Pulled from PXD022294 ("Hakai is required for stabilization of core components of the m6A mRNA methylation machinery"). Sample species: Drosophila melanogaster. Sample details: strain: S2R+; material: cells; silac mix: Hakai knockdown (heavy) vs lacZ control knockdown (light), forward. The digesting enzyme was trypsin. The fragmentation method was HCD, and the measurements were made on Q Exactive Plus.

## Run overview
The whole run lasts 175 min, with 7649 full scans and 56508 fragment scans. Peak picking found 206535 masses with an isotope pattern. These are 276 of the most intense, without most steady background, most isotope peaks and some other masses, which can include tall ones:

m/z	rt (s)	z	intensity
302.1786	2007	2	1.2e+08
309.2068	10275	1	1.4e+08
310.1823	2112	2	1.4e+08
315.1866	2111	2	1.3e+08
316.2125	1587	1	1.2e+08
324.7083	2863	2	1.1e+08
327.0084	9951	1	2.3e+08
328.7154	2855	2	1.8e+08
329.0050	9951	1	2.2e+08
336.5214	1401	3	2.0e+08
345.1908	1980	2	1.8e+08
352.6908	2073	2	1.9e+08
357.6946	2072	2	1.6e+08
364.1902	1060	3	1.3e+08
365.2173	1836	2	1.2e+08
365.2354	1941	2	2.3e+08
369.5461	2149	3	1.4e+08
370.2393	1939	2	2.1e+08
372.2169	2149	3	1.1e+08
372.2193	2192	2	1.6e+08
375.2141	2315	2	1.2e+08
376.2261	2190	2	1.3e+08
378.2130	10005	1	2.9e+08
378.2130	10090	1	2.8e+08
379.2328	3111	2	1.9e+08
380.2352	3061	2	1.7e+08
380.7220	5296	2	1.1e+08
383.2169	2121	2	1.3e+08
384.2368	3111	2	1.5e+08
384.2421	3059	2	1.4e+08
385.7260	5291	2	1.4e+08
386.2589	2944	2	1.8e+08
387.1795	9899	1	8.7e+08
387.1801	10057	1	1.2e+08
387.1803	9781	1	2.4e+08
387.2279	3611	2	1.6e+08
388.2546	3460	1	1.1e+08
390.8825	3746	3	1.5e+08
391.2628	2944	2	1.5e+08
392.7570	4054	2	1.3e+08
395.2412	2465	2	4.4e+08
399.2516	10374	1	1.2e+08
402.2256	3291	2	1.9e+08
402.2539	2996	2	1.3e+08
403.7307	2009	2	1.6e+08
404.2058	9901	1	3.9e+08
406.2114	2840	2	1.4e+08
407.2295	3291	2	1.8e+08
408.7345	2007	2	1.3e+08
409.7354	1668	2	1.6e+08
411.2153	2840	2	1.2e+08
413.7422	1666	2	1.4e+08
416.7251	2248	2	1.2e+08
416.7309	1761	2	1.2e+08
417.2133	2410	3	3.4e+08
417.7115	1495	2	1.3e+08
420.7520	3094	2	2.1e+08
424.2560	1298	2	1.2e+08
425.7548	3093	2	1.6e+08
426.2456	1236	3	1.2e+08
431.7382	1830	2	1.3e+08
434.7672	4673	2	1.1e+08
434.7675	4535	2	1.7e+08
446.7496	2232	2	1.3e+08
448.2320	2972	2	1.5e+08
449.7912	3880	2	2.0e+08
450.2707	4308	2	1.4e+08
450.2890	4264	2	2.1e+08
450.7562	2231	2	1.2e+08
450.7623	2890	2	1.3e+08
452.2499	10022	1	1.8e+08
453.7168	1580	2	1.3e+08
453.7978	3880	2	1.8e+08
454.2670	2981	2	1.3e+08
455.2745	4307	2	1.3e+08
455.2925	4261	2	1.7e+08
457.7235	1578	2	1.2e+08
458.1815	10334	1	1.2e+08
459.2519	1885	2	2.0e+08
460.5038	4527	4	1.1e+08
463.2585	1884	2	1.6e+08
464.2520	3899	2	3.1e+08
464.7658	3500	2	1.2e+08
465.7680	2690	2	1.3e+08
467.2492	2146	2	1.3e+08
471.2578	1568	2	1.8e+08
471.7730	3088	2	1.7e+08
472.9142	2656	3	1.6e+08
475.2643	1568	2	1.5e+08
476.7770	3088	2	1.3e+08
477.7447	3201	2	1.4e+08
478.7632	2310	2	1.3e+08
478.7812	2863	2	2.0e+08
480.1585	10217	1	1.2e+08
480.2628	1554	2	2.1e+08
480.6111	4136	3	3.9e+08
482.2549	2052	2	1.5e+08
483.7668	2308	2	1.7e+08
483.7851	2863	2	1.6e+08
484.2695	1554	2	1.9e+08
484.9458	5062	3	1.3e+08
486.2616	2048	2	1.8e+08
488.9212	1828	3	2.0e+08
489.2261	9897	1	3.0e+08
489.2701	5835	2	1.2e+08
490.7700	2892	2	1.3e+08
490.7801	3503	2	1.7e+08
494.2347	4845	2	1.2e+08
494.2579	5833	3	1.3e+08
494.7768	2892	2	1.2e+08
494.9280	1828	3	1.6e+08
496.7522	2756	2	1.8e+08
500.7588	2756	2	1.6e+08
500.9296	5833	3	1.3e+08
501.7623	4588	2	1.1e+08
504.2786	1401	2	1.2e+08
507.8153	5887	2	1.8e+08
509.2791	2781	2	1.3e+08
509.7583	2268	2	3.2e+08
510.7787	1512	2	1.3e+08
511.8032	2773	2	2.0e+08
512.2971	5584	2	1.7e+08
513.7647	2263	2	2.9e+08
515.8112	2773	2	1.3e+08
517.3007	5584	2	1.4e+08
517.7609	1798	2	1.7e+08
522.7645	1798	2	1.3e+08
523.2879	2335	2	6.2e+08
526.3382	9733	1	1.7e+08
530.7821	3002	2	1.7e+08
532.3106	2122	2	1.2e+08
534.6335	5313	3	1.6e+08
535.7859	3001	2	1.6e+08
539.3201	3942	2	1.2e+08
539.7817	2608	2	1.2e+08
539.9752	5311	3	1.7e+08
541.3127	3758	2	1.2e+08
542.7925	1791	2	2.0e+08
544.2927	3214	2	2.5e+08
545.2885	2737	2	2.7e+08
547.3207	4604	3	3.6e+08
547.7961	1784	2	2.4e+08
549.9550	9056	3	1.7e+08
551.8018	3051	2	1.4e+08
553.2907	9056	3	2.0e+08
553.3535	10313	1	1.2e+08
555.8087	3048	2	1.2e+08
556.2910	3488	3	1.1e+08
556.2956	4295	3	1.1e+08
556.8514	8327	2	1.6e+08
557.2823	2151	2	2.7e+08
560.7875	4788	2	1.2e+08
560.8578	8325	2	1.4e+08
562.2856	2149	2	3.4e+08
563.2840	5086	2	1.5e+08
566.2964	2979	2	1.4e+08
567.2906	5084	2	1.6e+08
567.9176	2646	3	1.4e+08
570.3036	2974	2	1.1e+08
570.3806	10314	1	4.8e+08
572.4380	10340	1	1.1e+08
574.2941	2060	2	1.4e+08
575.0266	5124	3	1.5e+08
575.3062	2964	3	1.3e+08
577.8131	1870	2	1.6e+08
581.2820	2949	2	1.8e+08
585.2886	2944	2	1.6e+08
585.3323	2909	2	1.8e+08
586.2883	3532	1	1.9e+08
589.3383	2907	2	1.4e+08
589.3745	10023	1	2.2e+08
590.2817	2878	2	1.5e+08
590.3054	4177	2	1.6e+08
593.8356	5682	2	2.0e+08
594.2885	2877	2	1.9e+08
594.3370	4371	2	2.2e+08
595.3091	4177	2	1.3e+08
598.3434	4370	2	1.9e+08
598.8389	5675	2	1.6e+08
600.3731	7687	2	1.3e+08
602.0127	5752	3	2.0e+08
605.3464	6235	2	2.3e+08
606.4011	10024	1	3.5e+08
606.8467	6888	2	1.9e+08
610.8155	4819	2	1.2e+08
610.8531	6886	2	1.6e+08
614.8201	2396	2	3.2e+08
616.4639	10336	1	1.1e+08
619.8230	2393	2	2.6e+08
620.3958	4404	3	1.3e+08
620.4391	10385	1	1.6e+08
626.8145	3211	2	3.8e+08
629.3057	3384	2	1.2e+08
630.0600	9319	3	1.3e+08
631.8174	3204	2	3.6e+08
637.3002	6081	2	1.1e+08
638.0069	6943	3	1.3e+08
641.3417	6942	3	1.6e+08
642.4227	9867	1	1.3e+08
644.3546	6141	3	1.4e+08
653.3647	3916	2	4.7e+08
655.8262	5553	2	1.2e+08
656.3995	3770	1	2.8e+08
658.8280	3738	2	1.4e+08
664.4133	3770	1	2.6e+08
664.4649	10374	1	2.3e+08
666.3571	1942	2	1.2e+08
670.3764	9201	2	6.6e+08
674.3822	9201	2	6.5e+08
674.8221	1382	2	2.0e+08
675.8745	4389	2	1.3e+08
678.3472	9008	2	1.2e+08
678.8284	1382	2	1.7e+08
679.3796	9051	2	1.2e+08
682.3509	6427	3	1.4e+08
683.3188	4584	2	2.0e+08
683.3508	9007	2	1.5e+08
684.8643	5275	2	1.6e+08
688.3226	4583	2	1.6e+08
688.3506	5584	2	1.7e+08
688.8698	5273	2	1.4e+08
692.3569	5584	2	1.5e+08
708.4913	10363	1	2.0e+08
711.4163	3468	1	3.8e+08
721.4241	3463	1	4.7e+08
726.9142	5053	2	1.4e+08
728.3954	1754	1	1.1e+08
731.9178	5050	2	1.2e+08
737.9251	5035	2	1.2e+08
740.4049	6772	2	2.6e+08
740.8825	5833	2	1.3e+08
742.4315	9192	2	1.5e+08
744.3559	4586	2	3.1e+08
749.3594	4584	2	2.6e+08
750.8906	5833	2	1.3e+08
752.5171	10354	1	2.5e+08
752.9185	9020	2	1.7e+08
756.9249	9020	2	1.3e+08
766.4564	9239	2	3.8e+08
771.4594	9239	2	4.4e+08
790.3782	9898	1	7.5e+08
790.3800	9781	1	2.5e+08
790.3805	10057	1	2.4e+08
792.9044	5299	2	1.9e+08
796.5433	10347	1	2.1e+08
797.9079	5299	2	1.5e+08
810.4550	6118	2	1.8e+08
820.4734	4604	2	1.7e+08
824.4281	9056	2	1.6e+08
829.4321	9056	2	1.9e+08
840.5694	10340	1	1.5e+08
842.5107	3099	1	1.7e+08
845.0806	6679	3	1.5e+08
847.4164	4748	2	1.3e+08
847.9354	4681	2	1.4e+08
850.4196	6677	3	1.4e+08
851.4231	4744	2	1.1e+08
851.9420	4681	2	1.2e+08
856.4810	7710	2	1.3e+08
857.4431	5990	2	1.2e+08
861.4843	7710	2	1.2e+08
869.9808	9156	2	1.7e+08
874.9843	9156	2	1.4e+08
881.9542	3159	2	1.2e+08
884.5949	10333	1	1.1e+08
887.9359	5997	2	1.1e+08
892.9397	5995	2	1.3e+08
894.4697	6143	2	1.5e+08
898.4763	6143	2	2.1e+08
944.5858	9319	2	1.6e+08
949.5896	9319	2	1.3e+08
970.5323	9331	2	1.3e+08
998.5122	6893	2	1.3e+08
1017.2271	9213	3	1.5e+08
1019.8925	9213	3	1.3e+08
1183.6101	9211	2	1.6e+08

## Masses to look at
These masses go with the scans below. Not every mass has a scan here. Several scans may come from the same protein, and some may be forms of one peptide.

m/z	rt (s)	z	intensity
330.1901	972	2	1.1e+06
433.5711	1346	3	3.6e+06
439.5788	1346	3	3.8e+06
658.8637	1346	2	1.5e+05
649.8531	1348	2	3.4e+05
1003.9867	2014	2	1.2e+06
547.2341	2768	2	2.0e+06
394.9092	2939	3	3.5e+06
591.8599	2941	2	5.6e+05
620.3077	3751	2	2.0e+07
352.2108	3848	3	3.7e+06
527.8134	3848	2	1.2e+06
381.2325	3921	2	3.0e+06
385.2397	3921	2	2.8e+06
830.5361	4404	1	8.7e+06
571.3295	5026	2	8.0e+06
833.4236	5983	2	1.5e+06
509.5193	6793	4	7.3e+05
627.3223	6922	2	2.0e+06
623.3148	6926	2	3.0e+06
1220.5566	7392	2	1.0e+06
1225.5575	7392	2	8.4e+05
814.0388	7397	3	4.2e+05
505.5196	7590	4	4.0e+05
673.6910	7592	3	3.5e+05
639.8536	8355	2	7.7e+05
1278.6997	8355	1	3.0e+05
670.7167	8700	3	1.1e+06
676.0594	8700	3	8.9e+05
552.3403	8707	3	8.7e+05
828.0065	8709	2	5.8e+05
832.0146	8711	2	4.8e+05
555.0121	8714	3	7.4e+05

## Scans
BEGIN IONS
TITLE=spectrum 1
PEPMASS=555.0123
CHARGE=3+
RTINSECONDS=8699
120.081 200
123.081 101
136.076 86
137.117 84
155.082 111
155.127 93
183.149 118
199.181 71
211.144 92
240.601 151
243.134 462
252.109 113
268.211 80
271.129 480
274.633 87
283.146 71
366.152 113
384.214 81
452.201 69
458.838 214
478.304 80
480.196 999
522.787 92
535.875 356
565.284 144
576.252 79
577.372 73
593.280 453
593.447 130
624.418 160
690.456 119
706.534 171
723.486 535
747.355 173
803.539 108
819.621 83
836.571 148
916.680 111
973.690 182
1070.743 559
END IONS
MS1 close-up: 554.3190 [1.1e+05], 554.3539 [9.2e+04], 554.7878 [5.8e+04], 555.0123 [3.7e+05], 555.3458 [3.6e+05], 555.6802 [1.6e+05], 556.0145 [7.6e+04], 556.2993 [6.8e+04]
Proposed peptide: HNNNIPGPLLVLILK[+8.0142] (prob. 0.99)
Marked peaks: y1-H2O+ 137.12, internal-PG 155.08, y1+ 155.13, internal-IP-CO 183.15, internal-IP 211.14, b4++ 240.60, b2+ 252.11, y2+ 268.21, b3+ 366.15, a4+ 452.20, y8++ 458.84, internal-PGPLL 478.30, b4+ 480.20, y10++ 535.88, a5+ 565.28, b5-NH3+ 576.25, internal-PGPLLV 577.37, b5+ 593.28, y5+ 593.45, y6+ 706.53, b7+ 747.36, y7+ 819.62, y9+ 973.69, y10+ 1070.74

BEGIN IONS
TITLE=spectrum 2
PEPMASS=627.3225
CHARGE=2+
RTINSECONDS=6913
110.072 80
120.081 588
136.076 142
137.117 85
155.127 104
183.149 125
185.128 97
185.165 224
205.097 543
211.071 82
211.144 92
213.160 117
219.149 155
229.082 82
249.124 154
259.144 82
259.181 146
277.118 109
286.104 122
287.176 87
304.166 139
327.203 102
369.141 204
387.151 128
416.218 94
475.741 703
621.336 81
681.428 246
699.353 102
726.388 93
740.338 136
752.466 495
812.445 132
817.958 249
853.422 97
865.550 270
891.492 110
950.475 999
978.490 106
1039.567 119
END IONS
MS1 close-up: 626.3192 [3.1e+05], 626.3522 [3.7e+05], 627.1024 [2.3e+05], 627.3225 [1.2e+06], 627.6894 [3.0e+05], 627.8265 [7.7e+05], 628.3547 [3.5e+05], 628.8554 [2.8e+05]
Proposed peptide: FGVPLEEVC[+125.0477]K[+8.0142] (prob. 0.99)
Marked peaks: immonium F 120.08, y1-H2O+ 137.12, y1+ 155.13, internal-PL-CO 183.15, b2+ 205.10, internal-PL 211.14, b3+ 304.17, y7++ 475.74, y5+ 740.34, y6+ 853.42, y7+ 950.48

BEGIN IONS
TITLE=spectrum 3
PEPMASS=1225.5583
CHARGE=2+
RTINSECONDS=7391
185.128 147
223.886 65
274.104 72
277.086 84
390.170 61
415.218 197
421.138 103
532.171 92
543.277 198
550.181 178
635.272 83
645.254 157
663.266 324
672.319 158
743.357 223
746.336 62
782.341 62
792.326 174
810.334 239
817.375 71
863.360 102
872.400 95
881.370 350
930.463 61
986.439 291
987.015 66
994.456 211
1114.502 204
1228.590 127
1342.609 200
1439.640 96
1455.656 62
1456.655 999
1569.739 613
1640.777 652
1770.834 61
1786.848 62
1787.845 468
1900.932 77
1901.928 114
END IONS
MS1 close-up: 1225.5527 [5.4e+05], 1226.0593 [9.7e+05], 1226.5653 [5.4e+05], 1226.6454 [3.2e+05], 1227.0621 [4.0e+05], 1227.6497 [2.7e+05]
Proposed peptide: SGEM[+15.9949]ELFAINDLQNEAEQTER[+10.0083] (prob. 0.99)
Marked peaks: y1+ 185.13, b3+ 274.10, internal-EM[+15.9949] 277.09, internal-M[+15.9949]EL 390.17, y3+ 415.22, b4+ 421.14, b5-H2O+ 532.17, y4+ 543.28, b5+ 550.18, a6+ 635.27, b6-H2O+ 645.25, b6+ 663.27, y5+ 672.32, y6+ 743.36, b7-CH4SO+ 746.34, a7+ 782.34, b7-H2O+ 792.33, b7+ 810.33, b8-CH4SO+ 817.38, b8-H2O+ 863.36, y7+ 872.40, b8+ 881.37, b9-CH4SO+ 930.46, y8+ 986.44, b9+ 994.46, y9+ 1114.50, y11+ 1342.61, y12-NH3+ 1439.64, y12+ 1456.66, y13+ 1569.74, y14+ 1640.78, y15-NH3+ 1770.83, y15+ 1787.85, y16+ 1900.93, y16+ isotope 1901.93

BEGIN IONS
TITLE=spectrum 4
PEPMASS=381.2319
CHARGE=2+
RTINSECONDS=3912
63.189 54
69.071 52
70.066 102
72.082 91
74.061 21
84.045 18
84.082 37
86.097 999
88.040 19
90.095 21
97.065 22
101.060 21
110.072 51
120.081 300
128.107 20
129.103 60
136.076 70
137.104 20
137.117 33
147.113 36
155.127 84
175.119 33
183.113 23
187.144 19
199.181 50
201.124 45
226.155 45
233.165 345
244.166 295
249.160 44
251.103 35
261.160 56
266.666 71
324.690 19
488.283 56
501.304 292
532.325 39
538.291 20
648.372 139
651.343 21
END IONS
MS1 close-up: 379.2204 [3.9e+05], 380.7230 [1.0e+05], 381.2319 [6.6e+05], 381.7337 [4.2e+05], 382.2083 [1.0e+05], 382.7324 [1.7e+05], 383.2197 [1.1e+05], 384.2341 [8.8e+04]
Proposed peptide: LFGSLPK (prob. 0.60) / something unlisted (prob. 0.40)
Marked peaks: immonium P 70.07, immonium K-NH3 84.08, immonium L/I 86.10, immonium F 120.08, y1-H2O+ 129.10, y1+ 147.11, internal-SL-H2O 183.11, internal-SL 201.12, y2-H2O+ 226.16, a2+ 233.17, y2+ 244.17, b2+ 261.16, y6++ 324.69, y5+ 501.30, y6+ 648.37

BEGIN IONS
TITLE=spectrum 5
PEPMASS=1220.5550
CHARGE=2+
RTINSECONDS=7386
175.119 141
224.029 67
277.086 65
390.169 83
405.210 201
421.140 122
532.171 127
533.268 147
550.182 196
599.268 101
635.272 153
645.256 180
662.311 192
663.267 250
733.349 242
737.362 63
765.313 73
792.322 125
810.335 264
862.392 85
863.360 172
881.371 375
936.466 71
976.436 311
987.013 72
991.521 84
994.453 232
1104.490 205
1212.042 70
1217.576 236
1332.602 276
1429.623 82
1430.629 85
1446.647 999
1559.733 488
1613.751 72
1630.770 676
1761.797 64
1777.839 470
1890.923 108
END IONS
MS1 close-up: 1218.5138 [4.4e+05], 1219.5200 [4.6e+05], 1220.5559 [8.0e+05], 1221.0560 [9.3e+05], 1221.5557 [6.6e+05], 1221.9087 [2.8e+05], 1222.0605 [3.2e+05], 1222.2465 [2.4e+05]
Against scan 3, this peptide measures about 10.01 Da lighter. The peaks in common include scan 3's b4+, b5+, b6+, b7+, b8+ and b9+. Moved by the same mass: that scan's y1+ to 175.12, y3+ to 405.21, y4+ to 533.27, y5+ to 662.31, y6+ to 733.35.
Proposed peptide: SGEM[+15.9949]ELFAINDLQNEAEQTER (prob. 0.99)
Marked peaks: y1+ 175.12, internal-EM[+15.9949] 277.09, internal-M[+15.9949]EL 390.17, y3+ 405.21, b4+ 421.14, b5-H2O+ 532.17, y4+ 533.27, b5+ 550.18, b6-CH4SO+ 599.27, a6+ 635.27, b6-H2O+ 645.26, y5+ 662.31, b6+ 663.27, y6+ 733.35, b7-H2O+ 792.32, b7+ 810.34, y7+ 862.39, b8-H2O+ 863.36, b8+ 881.37, y8+ 976.44, b9+ 994.45, y9+ 1104.49, p-NH3++ 1212.04, y10+ 1217.58, y11+ 1332.60, y12-NH3+ 1429.62, y12-NH3+ isotope 1430.63, y12+ 1446.65, y13+ 1559.73, y14-NH3+ 1613.75, y14+ 1630.77, y15+ 1777.84, y16+ 1890.92

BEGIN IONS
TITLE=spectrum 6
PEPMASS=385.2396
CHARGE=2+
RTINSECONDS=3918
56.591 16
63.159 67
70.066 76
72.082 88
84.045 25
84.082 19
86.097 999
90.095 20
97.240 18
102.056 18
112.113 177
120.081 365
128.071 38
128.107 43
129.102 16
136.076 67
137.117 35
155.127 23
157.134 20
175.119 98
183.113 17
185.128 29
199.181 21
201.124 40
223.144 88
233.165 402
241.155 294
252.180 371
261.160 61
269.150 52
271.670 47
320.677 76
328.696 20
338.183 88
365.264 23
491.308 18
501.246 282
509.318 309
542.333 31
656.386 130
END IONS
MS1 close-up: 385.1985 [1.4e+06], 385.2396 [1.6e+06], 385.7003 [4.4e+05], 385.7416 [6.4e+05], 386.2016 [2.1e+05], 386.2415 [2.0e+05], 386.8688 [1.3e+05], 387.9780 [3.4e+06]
Proposed peptide: LFGSLPK[+8.0142] (prob. 0.98)
Marked peaks: immonium P 70.07, immonium L/I 86.10, immonium F 120.08, y1-H2O+ 137.12, y1+ 155.13, internal-SL-H2O 183.11, internal-SL 201.12, a2+ 233.17, y2+ 252.18, b2+ 261.16, y6++ 328.70, y3+ 365.26, y5-H2O+ 491.31, y5+ 509.32, y6+ 656.39

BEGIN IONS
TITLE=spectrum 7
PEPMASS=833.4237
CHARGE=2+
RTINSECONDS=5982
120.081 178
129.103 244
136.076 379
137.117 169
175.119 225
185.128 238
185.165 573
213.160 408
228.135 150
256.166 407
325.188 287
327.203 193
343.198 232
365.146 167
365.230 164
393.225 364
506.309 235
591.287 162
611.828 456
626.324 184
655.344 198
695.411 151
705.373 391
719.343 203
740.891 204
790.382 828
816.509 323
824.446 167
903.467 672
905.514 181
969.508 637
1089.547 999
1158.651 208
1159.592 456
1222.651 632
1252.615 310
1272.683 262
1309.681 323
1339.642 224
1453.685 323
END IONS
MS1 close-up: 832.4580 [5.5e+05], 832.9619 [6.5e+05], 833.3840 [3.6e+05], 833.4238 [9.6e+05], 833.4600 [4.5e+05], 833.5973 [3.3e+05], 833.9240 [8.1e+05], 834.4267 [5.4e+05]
Proposed peptide: VLNSYWIAQDASYK[+8.0142] (prob. 0.99)
Marked peaks: immonium Y 136.08, y1-H2O+ 137.12, internal-IA 185.13, a2+ 185.17, b2+ 213.16, internal-LN 228.14, b3+ 327.20, internal-NSY 365.15, y5+ 591.29, y6+ 719.34, y7+ 790.38, y8+ 903.47, y9+ 1089.55, y10+ 1252.62, y11+ 1339.64, y12+ 1453.69

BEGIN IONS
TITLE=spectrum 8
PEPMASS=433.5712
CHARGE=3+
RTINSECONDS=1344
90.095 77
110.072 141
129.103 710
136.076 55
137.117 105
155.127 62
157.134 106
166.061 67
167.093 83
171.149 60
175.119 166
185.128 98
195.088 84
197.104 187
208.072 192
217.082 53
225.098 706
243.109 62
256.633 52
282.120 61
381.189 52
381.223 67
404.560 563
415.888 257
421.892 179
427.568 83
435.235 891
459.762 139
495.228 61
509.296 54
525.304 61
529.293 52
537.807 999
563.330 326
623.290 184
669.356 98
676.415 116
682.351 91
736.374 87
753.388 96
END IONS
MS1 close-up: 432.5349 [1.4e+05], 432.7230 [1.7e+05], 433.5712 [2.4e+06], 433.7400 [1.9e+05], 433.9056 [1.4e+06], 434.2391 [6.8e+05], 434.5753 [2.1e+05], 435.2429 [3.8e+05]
Proposed peptide: SHGVNQLKPYR (prob. 0.99)
Marked peaks: immonium H 110.07, immonium Y 136.08, internal-HG-CO 167.09, y1+ 175.12, internal-HG 195.09, a2+ 197.10, b2+ 225.10, internal-NQ 243.11, b3+ 282.12, b4+ 381.19, y10+++ 404.56, p-H2O+++ 427.57, y3+ 435.24, y7++ 459.76, b5+ 495.23, y8++ 509.30, y9-NH3++ 529.29, y9++ 537.81, y4+ 563.33, b6+ 623.29, y5+ 676.42, b7+ 736.37

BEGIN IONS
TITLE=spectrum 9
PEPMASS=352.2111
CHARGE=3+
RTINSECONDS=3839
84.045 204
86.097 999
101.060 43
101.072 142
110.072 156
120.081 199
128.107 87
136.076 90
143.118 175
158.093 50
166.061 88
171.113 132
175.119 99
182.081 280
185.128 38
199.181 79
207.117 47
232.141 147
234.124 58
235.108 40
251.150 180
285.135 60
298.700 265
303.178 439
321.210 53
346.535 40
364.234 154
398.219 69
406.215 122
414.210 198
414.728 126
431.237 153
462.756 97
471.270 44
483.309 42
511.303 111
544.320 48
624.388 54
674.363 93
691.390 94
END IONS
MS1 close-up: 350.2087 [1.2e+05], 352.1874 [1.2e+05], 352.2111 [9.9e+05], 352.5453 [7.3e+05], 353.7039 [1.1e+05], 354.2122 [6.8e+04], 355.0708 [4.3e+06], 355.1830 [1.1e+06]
Proposed peptide: LIHFLQAGR (prob. 0.99)
Marked peaks: immonium Q-NH3 84.05, immonium L/I 86.10, immonium Q 101.07, immonium H 110.07, immonium F 120.08, y1-NH3+ 158.09, y1+ 175.12, a2+ 199.18, y2+ 232.14, internal-IH 251.15, internal-HF 285.14, y3+ 303.18, p-NH3+++ 346.54, b3+ 364.23, internal-IHF 398.22, y7-NH3++ 406.22, y4-NH3+ 414.21, y7++ 414.73, y4+ 431.24, y8-NH3++ 462.76, y8++ 471.27, a4+ 483.31, b4+ 511.30, y5+ 544.32, b5+ 624.39, y6-NH3+ 674.36, y6+ 691.39

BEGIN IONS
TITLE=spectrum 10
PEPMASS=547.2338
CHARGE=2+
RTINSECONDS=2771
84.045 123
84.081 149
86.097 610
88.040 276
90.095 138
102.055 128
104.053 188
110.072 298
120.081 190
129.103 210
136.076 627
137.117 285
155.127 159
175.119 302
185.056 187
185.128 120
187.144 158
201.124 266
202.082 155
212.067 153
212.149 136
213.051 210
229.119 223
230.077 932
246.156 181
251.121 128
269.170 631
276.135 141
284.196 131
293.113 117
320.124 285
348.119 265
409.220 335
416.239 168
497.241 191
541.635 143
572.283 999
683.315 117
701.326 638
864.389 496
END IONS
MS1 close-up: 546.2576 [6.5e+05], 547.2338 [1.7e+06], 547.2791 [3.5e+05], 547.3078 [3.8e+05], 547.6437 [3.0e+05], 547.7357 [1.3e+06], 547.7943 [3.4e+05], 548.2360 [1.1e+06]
Proposed peptide: DNYEYYAR (prob. 0.99)
Marked peaks: immonium E-H2O 84.05, a1+ 88.04, immonium E 102.06, immonium Y 136.08, y1+ 175.12, a2+ 202.08, b2-H2O+ 212.07, b2-NH3+ 213.05, b2+ 230.08, y2+ 246.16, internal-YE 293.11, y3+ 409.22, y4+ 572.28, y5-H2O+ 683.32, y5+ 701.33, y6+ 864.39

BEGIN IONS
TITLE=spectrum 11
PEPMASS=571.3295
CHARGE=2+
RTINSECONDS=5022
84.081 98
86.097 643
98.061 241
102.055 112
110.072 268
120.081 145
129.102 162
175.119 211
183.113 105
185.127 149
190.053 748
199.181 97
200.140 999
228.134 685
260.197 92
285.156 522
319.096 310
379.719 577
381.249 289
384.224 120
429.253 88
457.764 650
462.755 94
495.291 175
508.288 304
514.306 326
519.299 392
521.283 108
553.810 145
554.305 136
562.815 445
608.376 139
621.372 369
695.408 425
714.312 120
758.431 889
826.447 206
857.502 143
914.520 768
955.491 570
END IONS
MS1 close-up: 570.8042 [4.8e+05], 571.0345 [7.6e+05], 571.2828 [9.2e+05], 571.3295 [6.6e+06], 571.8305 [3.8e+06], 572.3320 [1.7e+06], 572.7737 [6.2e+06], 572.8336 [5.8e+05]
Proposed peptide: unidentified

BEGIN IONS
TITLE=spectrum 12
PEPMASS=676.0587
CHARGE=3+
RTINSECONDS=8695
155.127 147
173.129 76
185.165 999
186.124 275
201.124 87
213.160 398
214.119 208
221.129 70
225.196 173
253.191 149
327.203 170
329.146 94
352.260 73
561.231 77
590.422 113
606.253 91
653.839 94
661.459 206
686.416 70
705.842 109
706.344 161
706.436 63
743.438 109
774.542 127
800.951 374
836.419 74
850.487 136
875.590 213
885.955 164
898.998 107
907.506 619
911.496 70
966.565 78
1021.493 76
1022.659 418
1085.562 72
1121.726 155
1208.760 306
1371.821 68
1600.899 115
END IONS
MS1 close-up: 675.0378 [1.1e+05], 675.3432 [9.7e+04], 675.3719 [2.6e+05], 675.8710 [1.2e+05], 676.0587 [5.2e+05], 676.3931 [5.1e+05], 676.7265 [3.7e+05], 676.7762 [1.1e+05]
Proposed peptide: LVNVDNYSVFTIASVLK[+8.0142]K[+8.0142] (prob. 0.99)
Marked peaks: y1+ 155.13, a2+ 185.17, internal-VN-CO 186.12, b2+ 213.16, internal-VN 214.12, b3+ 327.20, internal-NVD 329.15, y5+ 590.42, y6+ 661.46, y12++ 686.42, y13++ 743.44, y7+ 774.54, y14++ 800.95, y15++ 850.49, y8+ 875.59, y16-NH3++ 899.00, y16++ 907.51, y9+ 1022.66, y10+ 1121.73, y11+ 1208.76, y12+ 1371.82, y14+ 1600.90

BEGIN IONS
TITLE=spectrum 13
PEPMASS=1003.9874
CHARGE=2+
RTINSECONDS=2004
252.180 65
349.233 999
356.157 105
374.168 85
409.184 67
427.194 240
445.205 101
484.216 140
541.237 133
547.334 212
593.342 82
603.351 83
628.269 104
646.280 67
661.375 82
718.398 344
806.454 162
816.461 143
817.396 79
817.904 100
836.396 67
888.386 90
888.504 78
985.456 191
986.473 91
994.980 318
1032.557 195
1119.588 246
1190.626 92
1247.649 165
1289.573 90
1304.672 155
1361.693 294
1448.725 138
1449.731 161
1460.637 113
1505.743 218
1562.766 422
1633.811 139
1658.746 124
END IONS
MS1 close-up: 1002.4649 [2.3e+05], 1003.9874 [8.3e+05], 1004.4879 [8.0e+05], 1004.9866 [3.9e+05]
Proposed peptide: TGSGAAGGSGGGASGSAVGNPTPPK[+8.0142] (prob. 0.99)
Marked peaks: y2+ 252.18, y3+ 349.23, b5-H2O+ 356.16, b5+ 374.17, b6-H2O+ 427.19, b6+ 445.21, b7-H2O+ 484.22, b8-H2O+ 541.24, y5+ 547.33, b9-H2O+ 628.27, b9+ 646.28, y6+ 661.38, y7+ 718.40, b13+ 888.39, y9+ 888.50, p-H2O++ 994.98, y11+ 1032.56, y12+ 1119.59, y13+ 1190.63, y14+ 1247.65, b18+ 1289.57, y15+ 1304.67, y16+ 1361.69, y17+ 1448.73, y17+ isotope 1449.73, b20+ 1460.64, y18+ 1505.74, y19+ 1562.77, y20+ 1633.81, b22+ 1658.75

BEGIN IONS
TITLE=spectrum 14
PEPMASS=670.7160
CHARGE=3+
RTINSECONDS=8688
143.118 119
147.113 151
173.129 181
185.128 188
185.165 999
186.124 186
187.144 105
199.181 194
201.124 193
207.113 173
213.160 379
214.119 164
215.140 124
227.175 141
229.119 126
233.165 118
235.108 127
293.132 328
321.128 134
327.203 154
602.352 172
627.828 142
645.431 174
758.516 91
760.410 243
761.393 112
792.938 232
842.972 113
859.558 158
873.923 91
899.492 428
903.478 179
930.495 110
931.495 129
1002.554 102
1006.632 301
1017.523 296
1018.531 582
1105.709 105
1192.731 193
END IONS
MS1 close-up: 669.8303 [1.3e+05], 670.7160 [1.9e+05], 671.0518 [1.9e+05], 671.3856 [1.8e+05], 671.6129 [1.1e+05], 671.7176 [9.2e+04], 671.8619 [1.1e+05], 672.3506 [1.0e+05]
Against scan 12, the neutral mass is about 16.03 Da lighter. Shared peaks include scan 12's b2+ and b3+. Moved by the same mass: scan 12's y6+ to 645.43, y7+ to 758.52, y8+ to 859.56, y9+ to 1006.63, y10+ to 1105.71.
Proposed peptide: LVNVDNYSVFTIASVLKK (prob. 0.99)
Marked peaks: y1+ 147.11, internal-IA 185.13, a2+ 185.17, internal-VN-CO 186.12, internal-TI-CO 187.14, b2+ 213.16, internal-VN 214.12, internal-TI 215.14, b3+ 327.20, y6+ 645.43, y7+ 758.52, y14++ 792.94, y8+ 859.56, y16++ 899.49, y9+ 1006.63, y10+ 1105.71, y11+ 1192.73

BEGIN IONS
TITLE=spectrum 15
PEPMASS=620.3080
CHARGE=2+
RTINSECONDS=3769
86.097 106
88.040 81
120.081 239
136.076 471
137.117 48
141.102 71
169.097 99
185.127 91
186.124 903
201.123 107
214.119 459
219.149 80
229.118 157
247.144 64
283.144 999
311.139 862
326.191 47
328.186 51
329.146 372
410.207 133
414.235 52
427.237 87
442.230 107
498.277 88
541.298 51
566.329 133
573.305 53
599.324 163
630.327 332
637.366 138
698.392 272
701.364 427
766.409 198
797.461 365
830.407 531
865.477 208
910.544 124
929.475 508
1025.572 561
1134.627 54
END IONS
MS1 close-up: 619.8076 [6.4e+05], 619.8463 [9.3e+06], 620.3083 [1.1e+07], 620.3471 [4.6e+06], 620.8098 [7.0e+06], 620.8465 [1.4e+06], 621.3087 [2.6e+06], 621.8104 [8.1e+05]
Proposed peptide: no peptide assigned

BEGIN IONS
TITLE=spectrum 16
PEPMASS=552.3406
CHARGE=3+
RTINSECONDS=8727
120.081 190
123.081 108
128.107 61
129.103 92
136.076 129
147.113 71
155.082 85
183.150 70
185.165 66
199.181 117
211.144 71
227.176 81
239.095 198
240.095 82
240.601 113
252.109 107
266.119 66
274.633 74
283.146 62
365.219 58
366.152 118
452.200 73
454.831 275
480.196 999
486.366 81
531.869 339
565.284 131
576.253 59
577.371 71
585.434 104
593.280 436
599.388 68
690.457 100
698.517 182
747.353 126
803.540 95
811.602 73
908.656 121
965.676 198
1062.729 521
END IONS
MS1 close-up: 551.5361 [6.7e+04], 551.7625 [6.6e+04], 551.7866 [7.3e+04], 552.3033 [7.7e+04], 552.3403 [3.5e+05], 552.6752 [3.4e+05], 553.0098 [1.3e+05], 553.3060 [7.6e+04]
Relative to scan 1, this peptide measures about 8.02 Da lighter. Shared peaks include scan 1's b2+, b3+, b4+, b4++, b5+ and b7+. Shifted by that mass, divided by the ion's charge: scan 1's y1+ to 147.11, y5+ to 585.43, y6+ to 698.52, y7+ to 811.60, y8++ to 454.83.
Proposed peptide: HNNNIPGPLLVLILK (prob. 0.99)
Marked peaks: y1-H2O+ 129.10, y1+ 147.11, internal-PG 155.08, internal-IP-CO 183.15, internal-LL-CO 199.18, internal-IP 211.14, internal-LL 227.18, b4++ 240.60, b2+ 252.11, internal-IPGP 365.22, b3+ 366.15, a4+ 452.20, y8++ 454.83, b4+ 480.20, y4+ 486.37, y10++ 531.87, a5+ 565.28, b5-NH3+ 576.25, internal-PGPLLV 577.37, y5+ 585.43, b5+ 593.28, y6+ 698.52, b7+ 747.35, y7+ 811.60, y8+ 908.66, y9+ 965.68, y10+ 1062.73

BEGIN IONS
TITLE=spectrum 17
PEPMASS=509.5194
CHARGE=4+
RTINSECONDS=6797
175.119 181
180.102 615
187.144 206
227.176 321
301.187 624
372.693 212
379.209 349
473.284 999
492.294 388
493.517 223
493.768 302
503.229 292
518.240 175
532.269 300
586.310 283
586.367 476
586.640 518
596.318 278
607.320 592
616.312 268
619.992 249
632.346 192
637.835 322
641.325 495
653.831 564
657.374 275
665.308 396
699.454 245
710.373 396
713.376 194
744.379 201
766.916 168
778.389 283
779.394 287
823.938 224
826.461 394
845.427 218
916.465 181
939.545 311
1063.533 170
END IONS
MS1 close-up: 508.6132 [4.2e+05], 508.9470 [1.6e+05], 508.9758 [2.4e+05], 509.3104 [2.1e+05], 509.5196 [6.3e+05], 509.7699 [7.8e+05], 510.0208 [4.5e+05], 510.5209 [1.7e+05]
Proposed peptide: IM[+15.9949]QNIIDKFATHDIFGR (prob. 0.99)
Marked peaks: y1+ 175.12, internal-II 227.18, y6++ 372.69, y3+ 379.21, y4+ 492.29, p-CH4SO++++ 493.52, p-CH4SO++++ isotope 493.77, b4+ 503.23, y9++ 532.27, y10++ 596.32, y5+ 607.32, b5+ 616.31, y16+++ 641.33, y11++ 653.83, y12++ 710.37, y6+ 744.38, y13++ 766.92, y14++ 823.94, y7+ 845.43, y8+ 916.47, y9+ 1063.53

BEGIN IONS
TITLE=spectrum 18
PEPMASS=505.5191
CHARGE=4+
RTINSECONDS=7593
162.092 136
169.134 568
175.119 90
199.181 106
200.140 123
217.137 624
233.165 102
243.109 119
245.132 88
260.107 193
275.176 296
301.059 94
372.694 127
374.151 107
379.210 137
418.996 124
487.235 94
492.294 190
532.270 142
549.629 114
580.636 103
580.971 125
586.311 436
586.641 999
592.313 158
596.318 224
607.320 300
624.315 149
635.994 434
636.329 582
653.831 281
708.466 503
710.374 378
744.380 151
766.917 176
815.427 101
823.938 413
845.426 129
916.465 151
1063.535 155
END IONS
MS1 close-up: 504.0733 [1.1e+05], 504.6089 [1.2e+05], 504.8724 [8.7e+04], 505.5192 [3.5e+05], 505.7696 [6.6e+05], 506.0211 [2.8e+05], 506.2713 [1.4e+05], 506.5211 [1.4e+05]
Relative to scan 17, this peptide measures about 16.00 Da lighter. Recurring here: that scan's y8+, y9+, y9++, y10++, y11++, y12++, y13++ and y14++. Moved by the same mass, divided by the ion's charge: scan 17's b4+ to 487.24, y16+++ to 635.99.
Proposed peptide: IMQNIIDKFATHDIFGR (prob. 0.99)
Marked peaks: y1+ 175.12, a2+ 217.14, internal-QN 243.11, b2+ 245.13, internal-MQ 260.11, y6++ 372.69, internal-MQN 374.15, y3+ 379.21, b4+ 487.24, y4+ 492.29, y9++ 532.27, y14+++ 549.63, y15+++ 592.31, y10++ 596.32, y5+ 607.32, y16+++ 635.99, y16+++ isotope 636.33, y11++ 653.83, y12++ 710.37, y6+ 744.38, y13++ 766.92, y14-NH3++ 815.43, y14++ 823.94, y7+ 845.43, y8+ 916.47, y9+ 1063.54

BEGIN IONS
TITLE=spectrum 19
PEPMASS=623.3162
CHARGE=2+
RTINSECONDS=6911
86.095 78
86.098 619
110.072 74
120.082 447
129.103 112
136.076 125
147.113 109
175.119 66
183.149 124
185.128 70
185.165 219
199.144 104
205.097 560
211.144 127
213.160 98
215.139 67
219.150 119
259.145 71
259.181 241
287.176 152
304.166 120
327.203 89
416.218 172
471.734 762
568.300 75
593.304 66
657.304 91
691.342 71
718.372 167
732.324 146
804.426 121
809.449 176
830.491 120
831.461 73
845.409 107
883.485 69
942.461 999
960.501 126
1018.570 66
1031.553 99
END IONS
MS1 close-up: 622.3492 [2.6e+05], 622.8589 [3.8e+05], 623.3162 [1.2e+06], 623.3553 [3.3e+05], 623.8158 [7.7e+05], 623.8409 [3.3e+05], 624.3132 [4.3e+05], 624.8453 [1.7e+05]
Relative to scan 2, the neutral mass is about 8.01 Da lighter. Shared peaks include that scan's b2+ and b3+. Shifted by that mass, divided by the ion's charge: that scan's y1+ to 147.11, y5+ to 732.32, y6+ to 845.41, y7+ to 942.46, y7++ to 471.73.
Proposed peptide: FGVPLEEVC[+125.0477]K (prob. 0.99)
Marked peaks: immonium L/I 86.10, immonium F 120.08, y1-H2O+ 129.10, y1+ 147.11, internal-PL-CO 183.15, b2+ 205.10, internal-PL 211.14, b3+ 304.17, y7++ 471.73, internal-PLEEV 568.30, y5+ 732.32, y6+ 845.41, y7+ 942.46

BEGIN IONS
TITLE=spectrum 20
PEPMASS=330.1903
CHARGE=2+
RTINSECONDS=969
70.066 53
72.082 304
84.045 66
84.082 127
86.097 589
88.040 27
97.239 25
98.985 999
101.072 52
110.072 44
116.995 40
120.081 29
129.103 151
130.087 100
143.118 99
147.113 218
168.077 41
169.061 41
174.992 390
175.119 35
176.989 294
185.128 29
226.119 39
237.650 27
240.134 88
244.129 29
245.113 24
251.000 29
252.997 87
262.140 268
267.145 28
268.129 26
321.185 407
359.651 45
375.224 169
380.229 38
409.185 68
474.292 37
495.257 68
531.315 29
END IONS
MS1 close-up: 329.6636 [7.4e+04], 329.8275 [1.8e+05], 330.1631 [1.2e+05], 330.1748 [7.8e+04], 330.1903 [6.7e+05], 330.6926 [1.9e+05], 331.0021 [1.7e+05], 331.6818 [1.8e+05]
Proposed peptide: unidentified

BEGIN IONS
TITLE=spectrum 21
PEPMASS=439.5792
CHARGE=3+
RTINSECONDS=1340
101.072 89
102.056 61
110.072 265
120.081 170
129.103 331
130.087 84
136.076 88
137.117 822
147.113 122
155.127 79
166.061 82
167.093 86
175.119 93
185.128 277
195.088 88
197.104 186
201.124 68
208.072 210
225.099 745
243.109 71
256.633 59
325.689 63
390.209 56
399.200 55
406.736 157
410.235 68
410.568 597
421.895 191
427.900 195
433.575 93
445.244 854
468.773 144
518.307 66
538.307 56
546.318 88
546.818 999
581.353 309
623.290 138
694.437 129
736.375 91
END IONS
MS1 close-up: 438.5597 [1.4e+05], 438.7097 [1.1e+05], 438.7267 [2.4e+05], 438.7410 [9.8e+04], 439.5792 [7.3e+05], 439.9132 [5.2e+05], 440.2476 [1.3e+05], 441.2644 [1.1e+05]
Relative to scan 8, the neutral mass is about 18.02 Da heavier. Shared peaks include scan 8's b2+, b6+ and b7+. Moved by the same mass, divided by the ion's charge: that scan's y4+ to 581.35, y5+ to 694.44, y7++ to 468.77, y8++ to 518.31, y9++ to 546.82.
Proposed peptide: SHGVNQLK[+8.0142]PYR[+10.0083] (prob. 0.99)
Marked peaks: immonium Q 101.07, immonium H 110.07, immonium Y 136.08, internal-HG-CO 167.09, y1+ 185.13, internal-HG 195.09, a2+ 197.10, b2+ 225.10, internal-NQ 243.11, internal-GVNQ 399.20, y10+++ 410.57, p-H2O+++ 433.58, y3+ 445.24, y7++ 468.77, y8++ 518.31, y9-NH3++ 538.31, y9++ 546.82, y4+ 581.35, b6+ 623.29, y5+ 694.44, b7+ 736.38

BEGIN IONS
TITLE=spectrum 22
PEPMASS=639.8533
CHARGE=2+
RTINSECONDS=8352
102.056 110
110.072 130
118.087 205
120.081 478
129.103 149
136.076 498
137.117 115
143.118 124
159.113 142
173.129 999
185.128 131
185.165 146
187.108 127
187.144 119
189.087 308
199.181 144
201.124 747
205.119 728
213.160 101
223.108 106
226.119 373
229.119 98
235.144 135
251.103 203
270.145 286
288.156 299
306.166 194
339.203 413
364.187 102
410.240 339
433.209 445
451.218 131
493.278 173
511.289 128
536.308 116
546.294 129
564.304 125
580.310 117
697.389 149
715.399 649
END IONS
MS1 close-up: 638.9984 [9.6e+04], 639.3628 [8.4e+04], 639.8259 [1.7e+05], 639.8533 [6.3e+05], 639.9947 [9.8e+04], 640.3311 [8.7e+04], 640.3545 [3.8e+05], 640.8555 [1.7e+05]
Proposed peptide: SLSYLPQLATSV (prob. 0.99)
Marked peaks: y1+ 118.09, immonium Y 136.08, a2+ 173.13, internal-LA 185.13, y2-H2O+ 187.11, internal-TS 189.09, b2+ 201.12, y2+ 205.12, internal-SY-CO 223.11, internal-PQ 226.12, internal-SY 251.10, b3-H2O+ 270.15, b3+ 288.16, y3+ 306.17, internal-LPQ 339.20, internal-LSY 364.19, internal-PQLA 410.24, b4-H2O+ 433.21, b4+ 451.22, internal-PQLAT 511.29, a5+ 536.31, b5-H2O+ 546.29, b5+ 564.30, y7-H2O+ 697.39, y7+ 715.40

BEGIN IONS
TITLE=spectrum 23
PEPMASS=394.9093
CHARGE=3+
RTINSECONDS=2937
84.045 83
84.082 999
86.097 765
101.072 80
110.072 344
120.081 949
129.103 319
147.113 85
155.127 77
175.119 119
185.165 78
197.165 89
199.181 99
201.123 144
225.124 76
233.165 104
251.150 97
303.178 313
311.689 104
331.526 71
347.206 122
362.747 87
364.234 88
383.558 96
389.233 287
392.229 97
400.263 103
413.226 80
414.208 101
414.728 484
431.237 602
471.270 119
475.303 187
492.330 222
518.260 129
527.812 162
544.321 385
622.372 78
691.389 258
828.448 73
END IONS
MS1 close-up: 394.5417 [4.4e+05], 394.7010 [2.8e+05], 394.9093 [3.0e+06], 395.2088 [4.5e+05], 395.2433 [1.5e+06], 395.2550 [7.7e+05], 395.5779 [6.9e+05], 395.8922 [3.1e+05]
Relative to scan 9, the neutral mass is about 128.09 Da heavier. Shared peaks include scan 9's y1+, y3+, y4+, y5+, y6+, y7++ and y8++. Shifted by that mass: scan 9's b3+ to 492.33 (b4+ here).
Proposed peptide: KLIHFLQAGR (prob. 0.99)
Marked peaks: immonium Q-NH3 84.05, immonium K-NH3 84.08, immonium L/I 86.10, immonium Q 101.07, immonium H 110.07, immonium F 120.08, y1+ 175.12, internal-IH 251.15, y3+ 303.18, b5-NH3++ 311.69, internal-LIH 364.23, p-NH3+++ 389.23, y4-H2O+ 413.23, y4-NH3+ 414.21, y7++ 414.73, y4+ 431.24, y8++ 471.27, b4-NH3+ 475.30, b4+ 492.33, y9++ 527.81, y5+ 544.32, b5-NH3+ 622.37, y6+ 691.39, y7+ 828.45

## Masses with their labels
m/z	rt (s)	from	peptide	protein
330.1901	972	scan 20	unknown	-
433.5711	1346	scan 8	SHGVNQLKPYR	RpL15
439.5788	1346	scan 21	SHGVNQLK[+8.0142]PYR[+10.0083]	RpL15
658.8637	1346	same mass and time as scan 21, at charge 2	SHGVNQLK[+8.0142]PYR[+10.0083]	RpL15
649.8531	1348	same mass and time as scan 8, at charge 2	SHGVNQLKPYR	RpL15
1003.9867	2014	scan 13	TGSGAAGGSGGGASGSAVGNPTPPK[+8.0142]	RhoGAP71E
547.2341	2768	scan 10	DNYEYYAR	RhoGAP71E
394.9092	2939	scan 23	KLIHFLQAGR	RhoGAP71E
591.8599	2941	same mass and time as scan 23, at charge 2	KLIHFLQAGR	RhoGAP71E
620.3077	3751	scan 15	unknown	-
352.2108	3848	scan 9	LIHFLQAGR	RhoGAP71E
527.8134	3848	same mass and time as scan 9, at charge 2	LIHFLQAGR	RhoGAP71E
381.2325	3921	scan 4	LFGSLPK (uncertain)	RhoGAP71E, if the peptide is right
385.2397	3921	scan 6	LFGSLPK[+8.0142]	RhoGAP71E
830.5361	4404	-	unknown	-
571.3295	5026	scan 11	unknown	-
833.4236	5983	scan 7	VLNSYWIAQDASYK[+8.0142]	RpL15
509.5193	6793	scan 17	IM[+15.9949]QNIIDKFATHDIFGR	RhoGAP71E
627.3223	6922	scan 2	FGVPLEEVC[+125.0477]K[+8.0142]	RhoGAP71E
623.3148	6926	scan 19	FGVPLEEVC[+125.0477]K	RhoGAP71E
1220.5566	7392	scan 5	SGEM[+15.9949]ELFAINDLQNEAEQTER	RhoGAP71E
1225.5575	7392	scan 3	SGEM[+15.9949]ELFAINDLQNEAEQTER[+10.0083]	RhoGAP71E
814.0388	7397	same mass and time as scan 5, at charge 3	SGEM[+15.9949]ELFAINDLQNEAEQTER	RhoGAP71E
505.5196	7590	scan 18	IMQNIIDKFATHDIFGR	RhoGAP71E
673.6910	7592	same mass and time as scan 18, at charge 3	IMQNIIDKFATHDIFGR	RhoGAP71E
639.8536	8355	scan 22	SLSYLPQLATSV	RhoGAP71E
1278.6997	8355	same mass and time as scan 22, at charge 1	SLSYLPQLATSV	RhoGAP71E
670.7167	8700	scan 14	LVNVDNYSVFTIASVLKK	RhoGAP71E
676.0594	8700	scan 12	LVNVDNYSVFTIASVLK[+8.0142]K[+8.0142]	RhoGAP71E
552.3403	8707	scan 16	HNNNIPGPLLVLILK	RhoGAP71E
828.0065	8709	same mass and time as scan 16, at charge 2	HNNNIPGPLLVLILK	RhoGAP71E
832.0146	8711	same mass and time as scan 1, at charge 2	HNNNIPGPLLVLILK[+8.0142]	RhoGAP71E
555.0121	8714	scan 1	HNNNIPGPLLVLILK[+8.0142]	RhoGAP71E

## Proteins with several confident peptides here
- Scans 1, 2, 3, 5, 6, 9, 10, 12, 13, 14, 16, 17, 18, 19, 22 and 23: 11 peptides of Rho GTPase activating protein at 71E, isoform E (RhoGAP71E, M9MRW2). These scans cover residues 40-64, 87-114, 127-147, 151-157, 222-246, 495-519 and 587-598 of its 598 residues. Scan 4 may belong here too.
- Scans 7, 8 and 21: 2 peptides of Large ribosomal subunit protein eL15 (RpL15, O17445). These scans cover residues 86-96 and 115-128 of its 204 residues.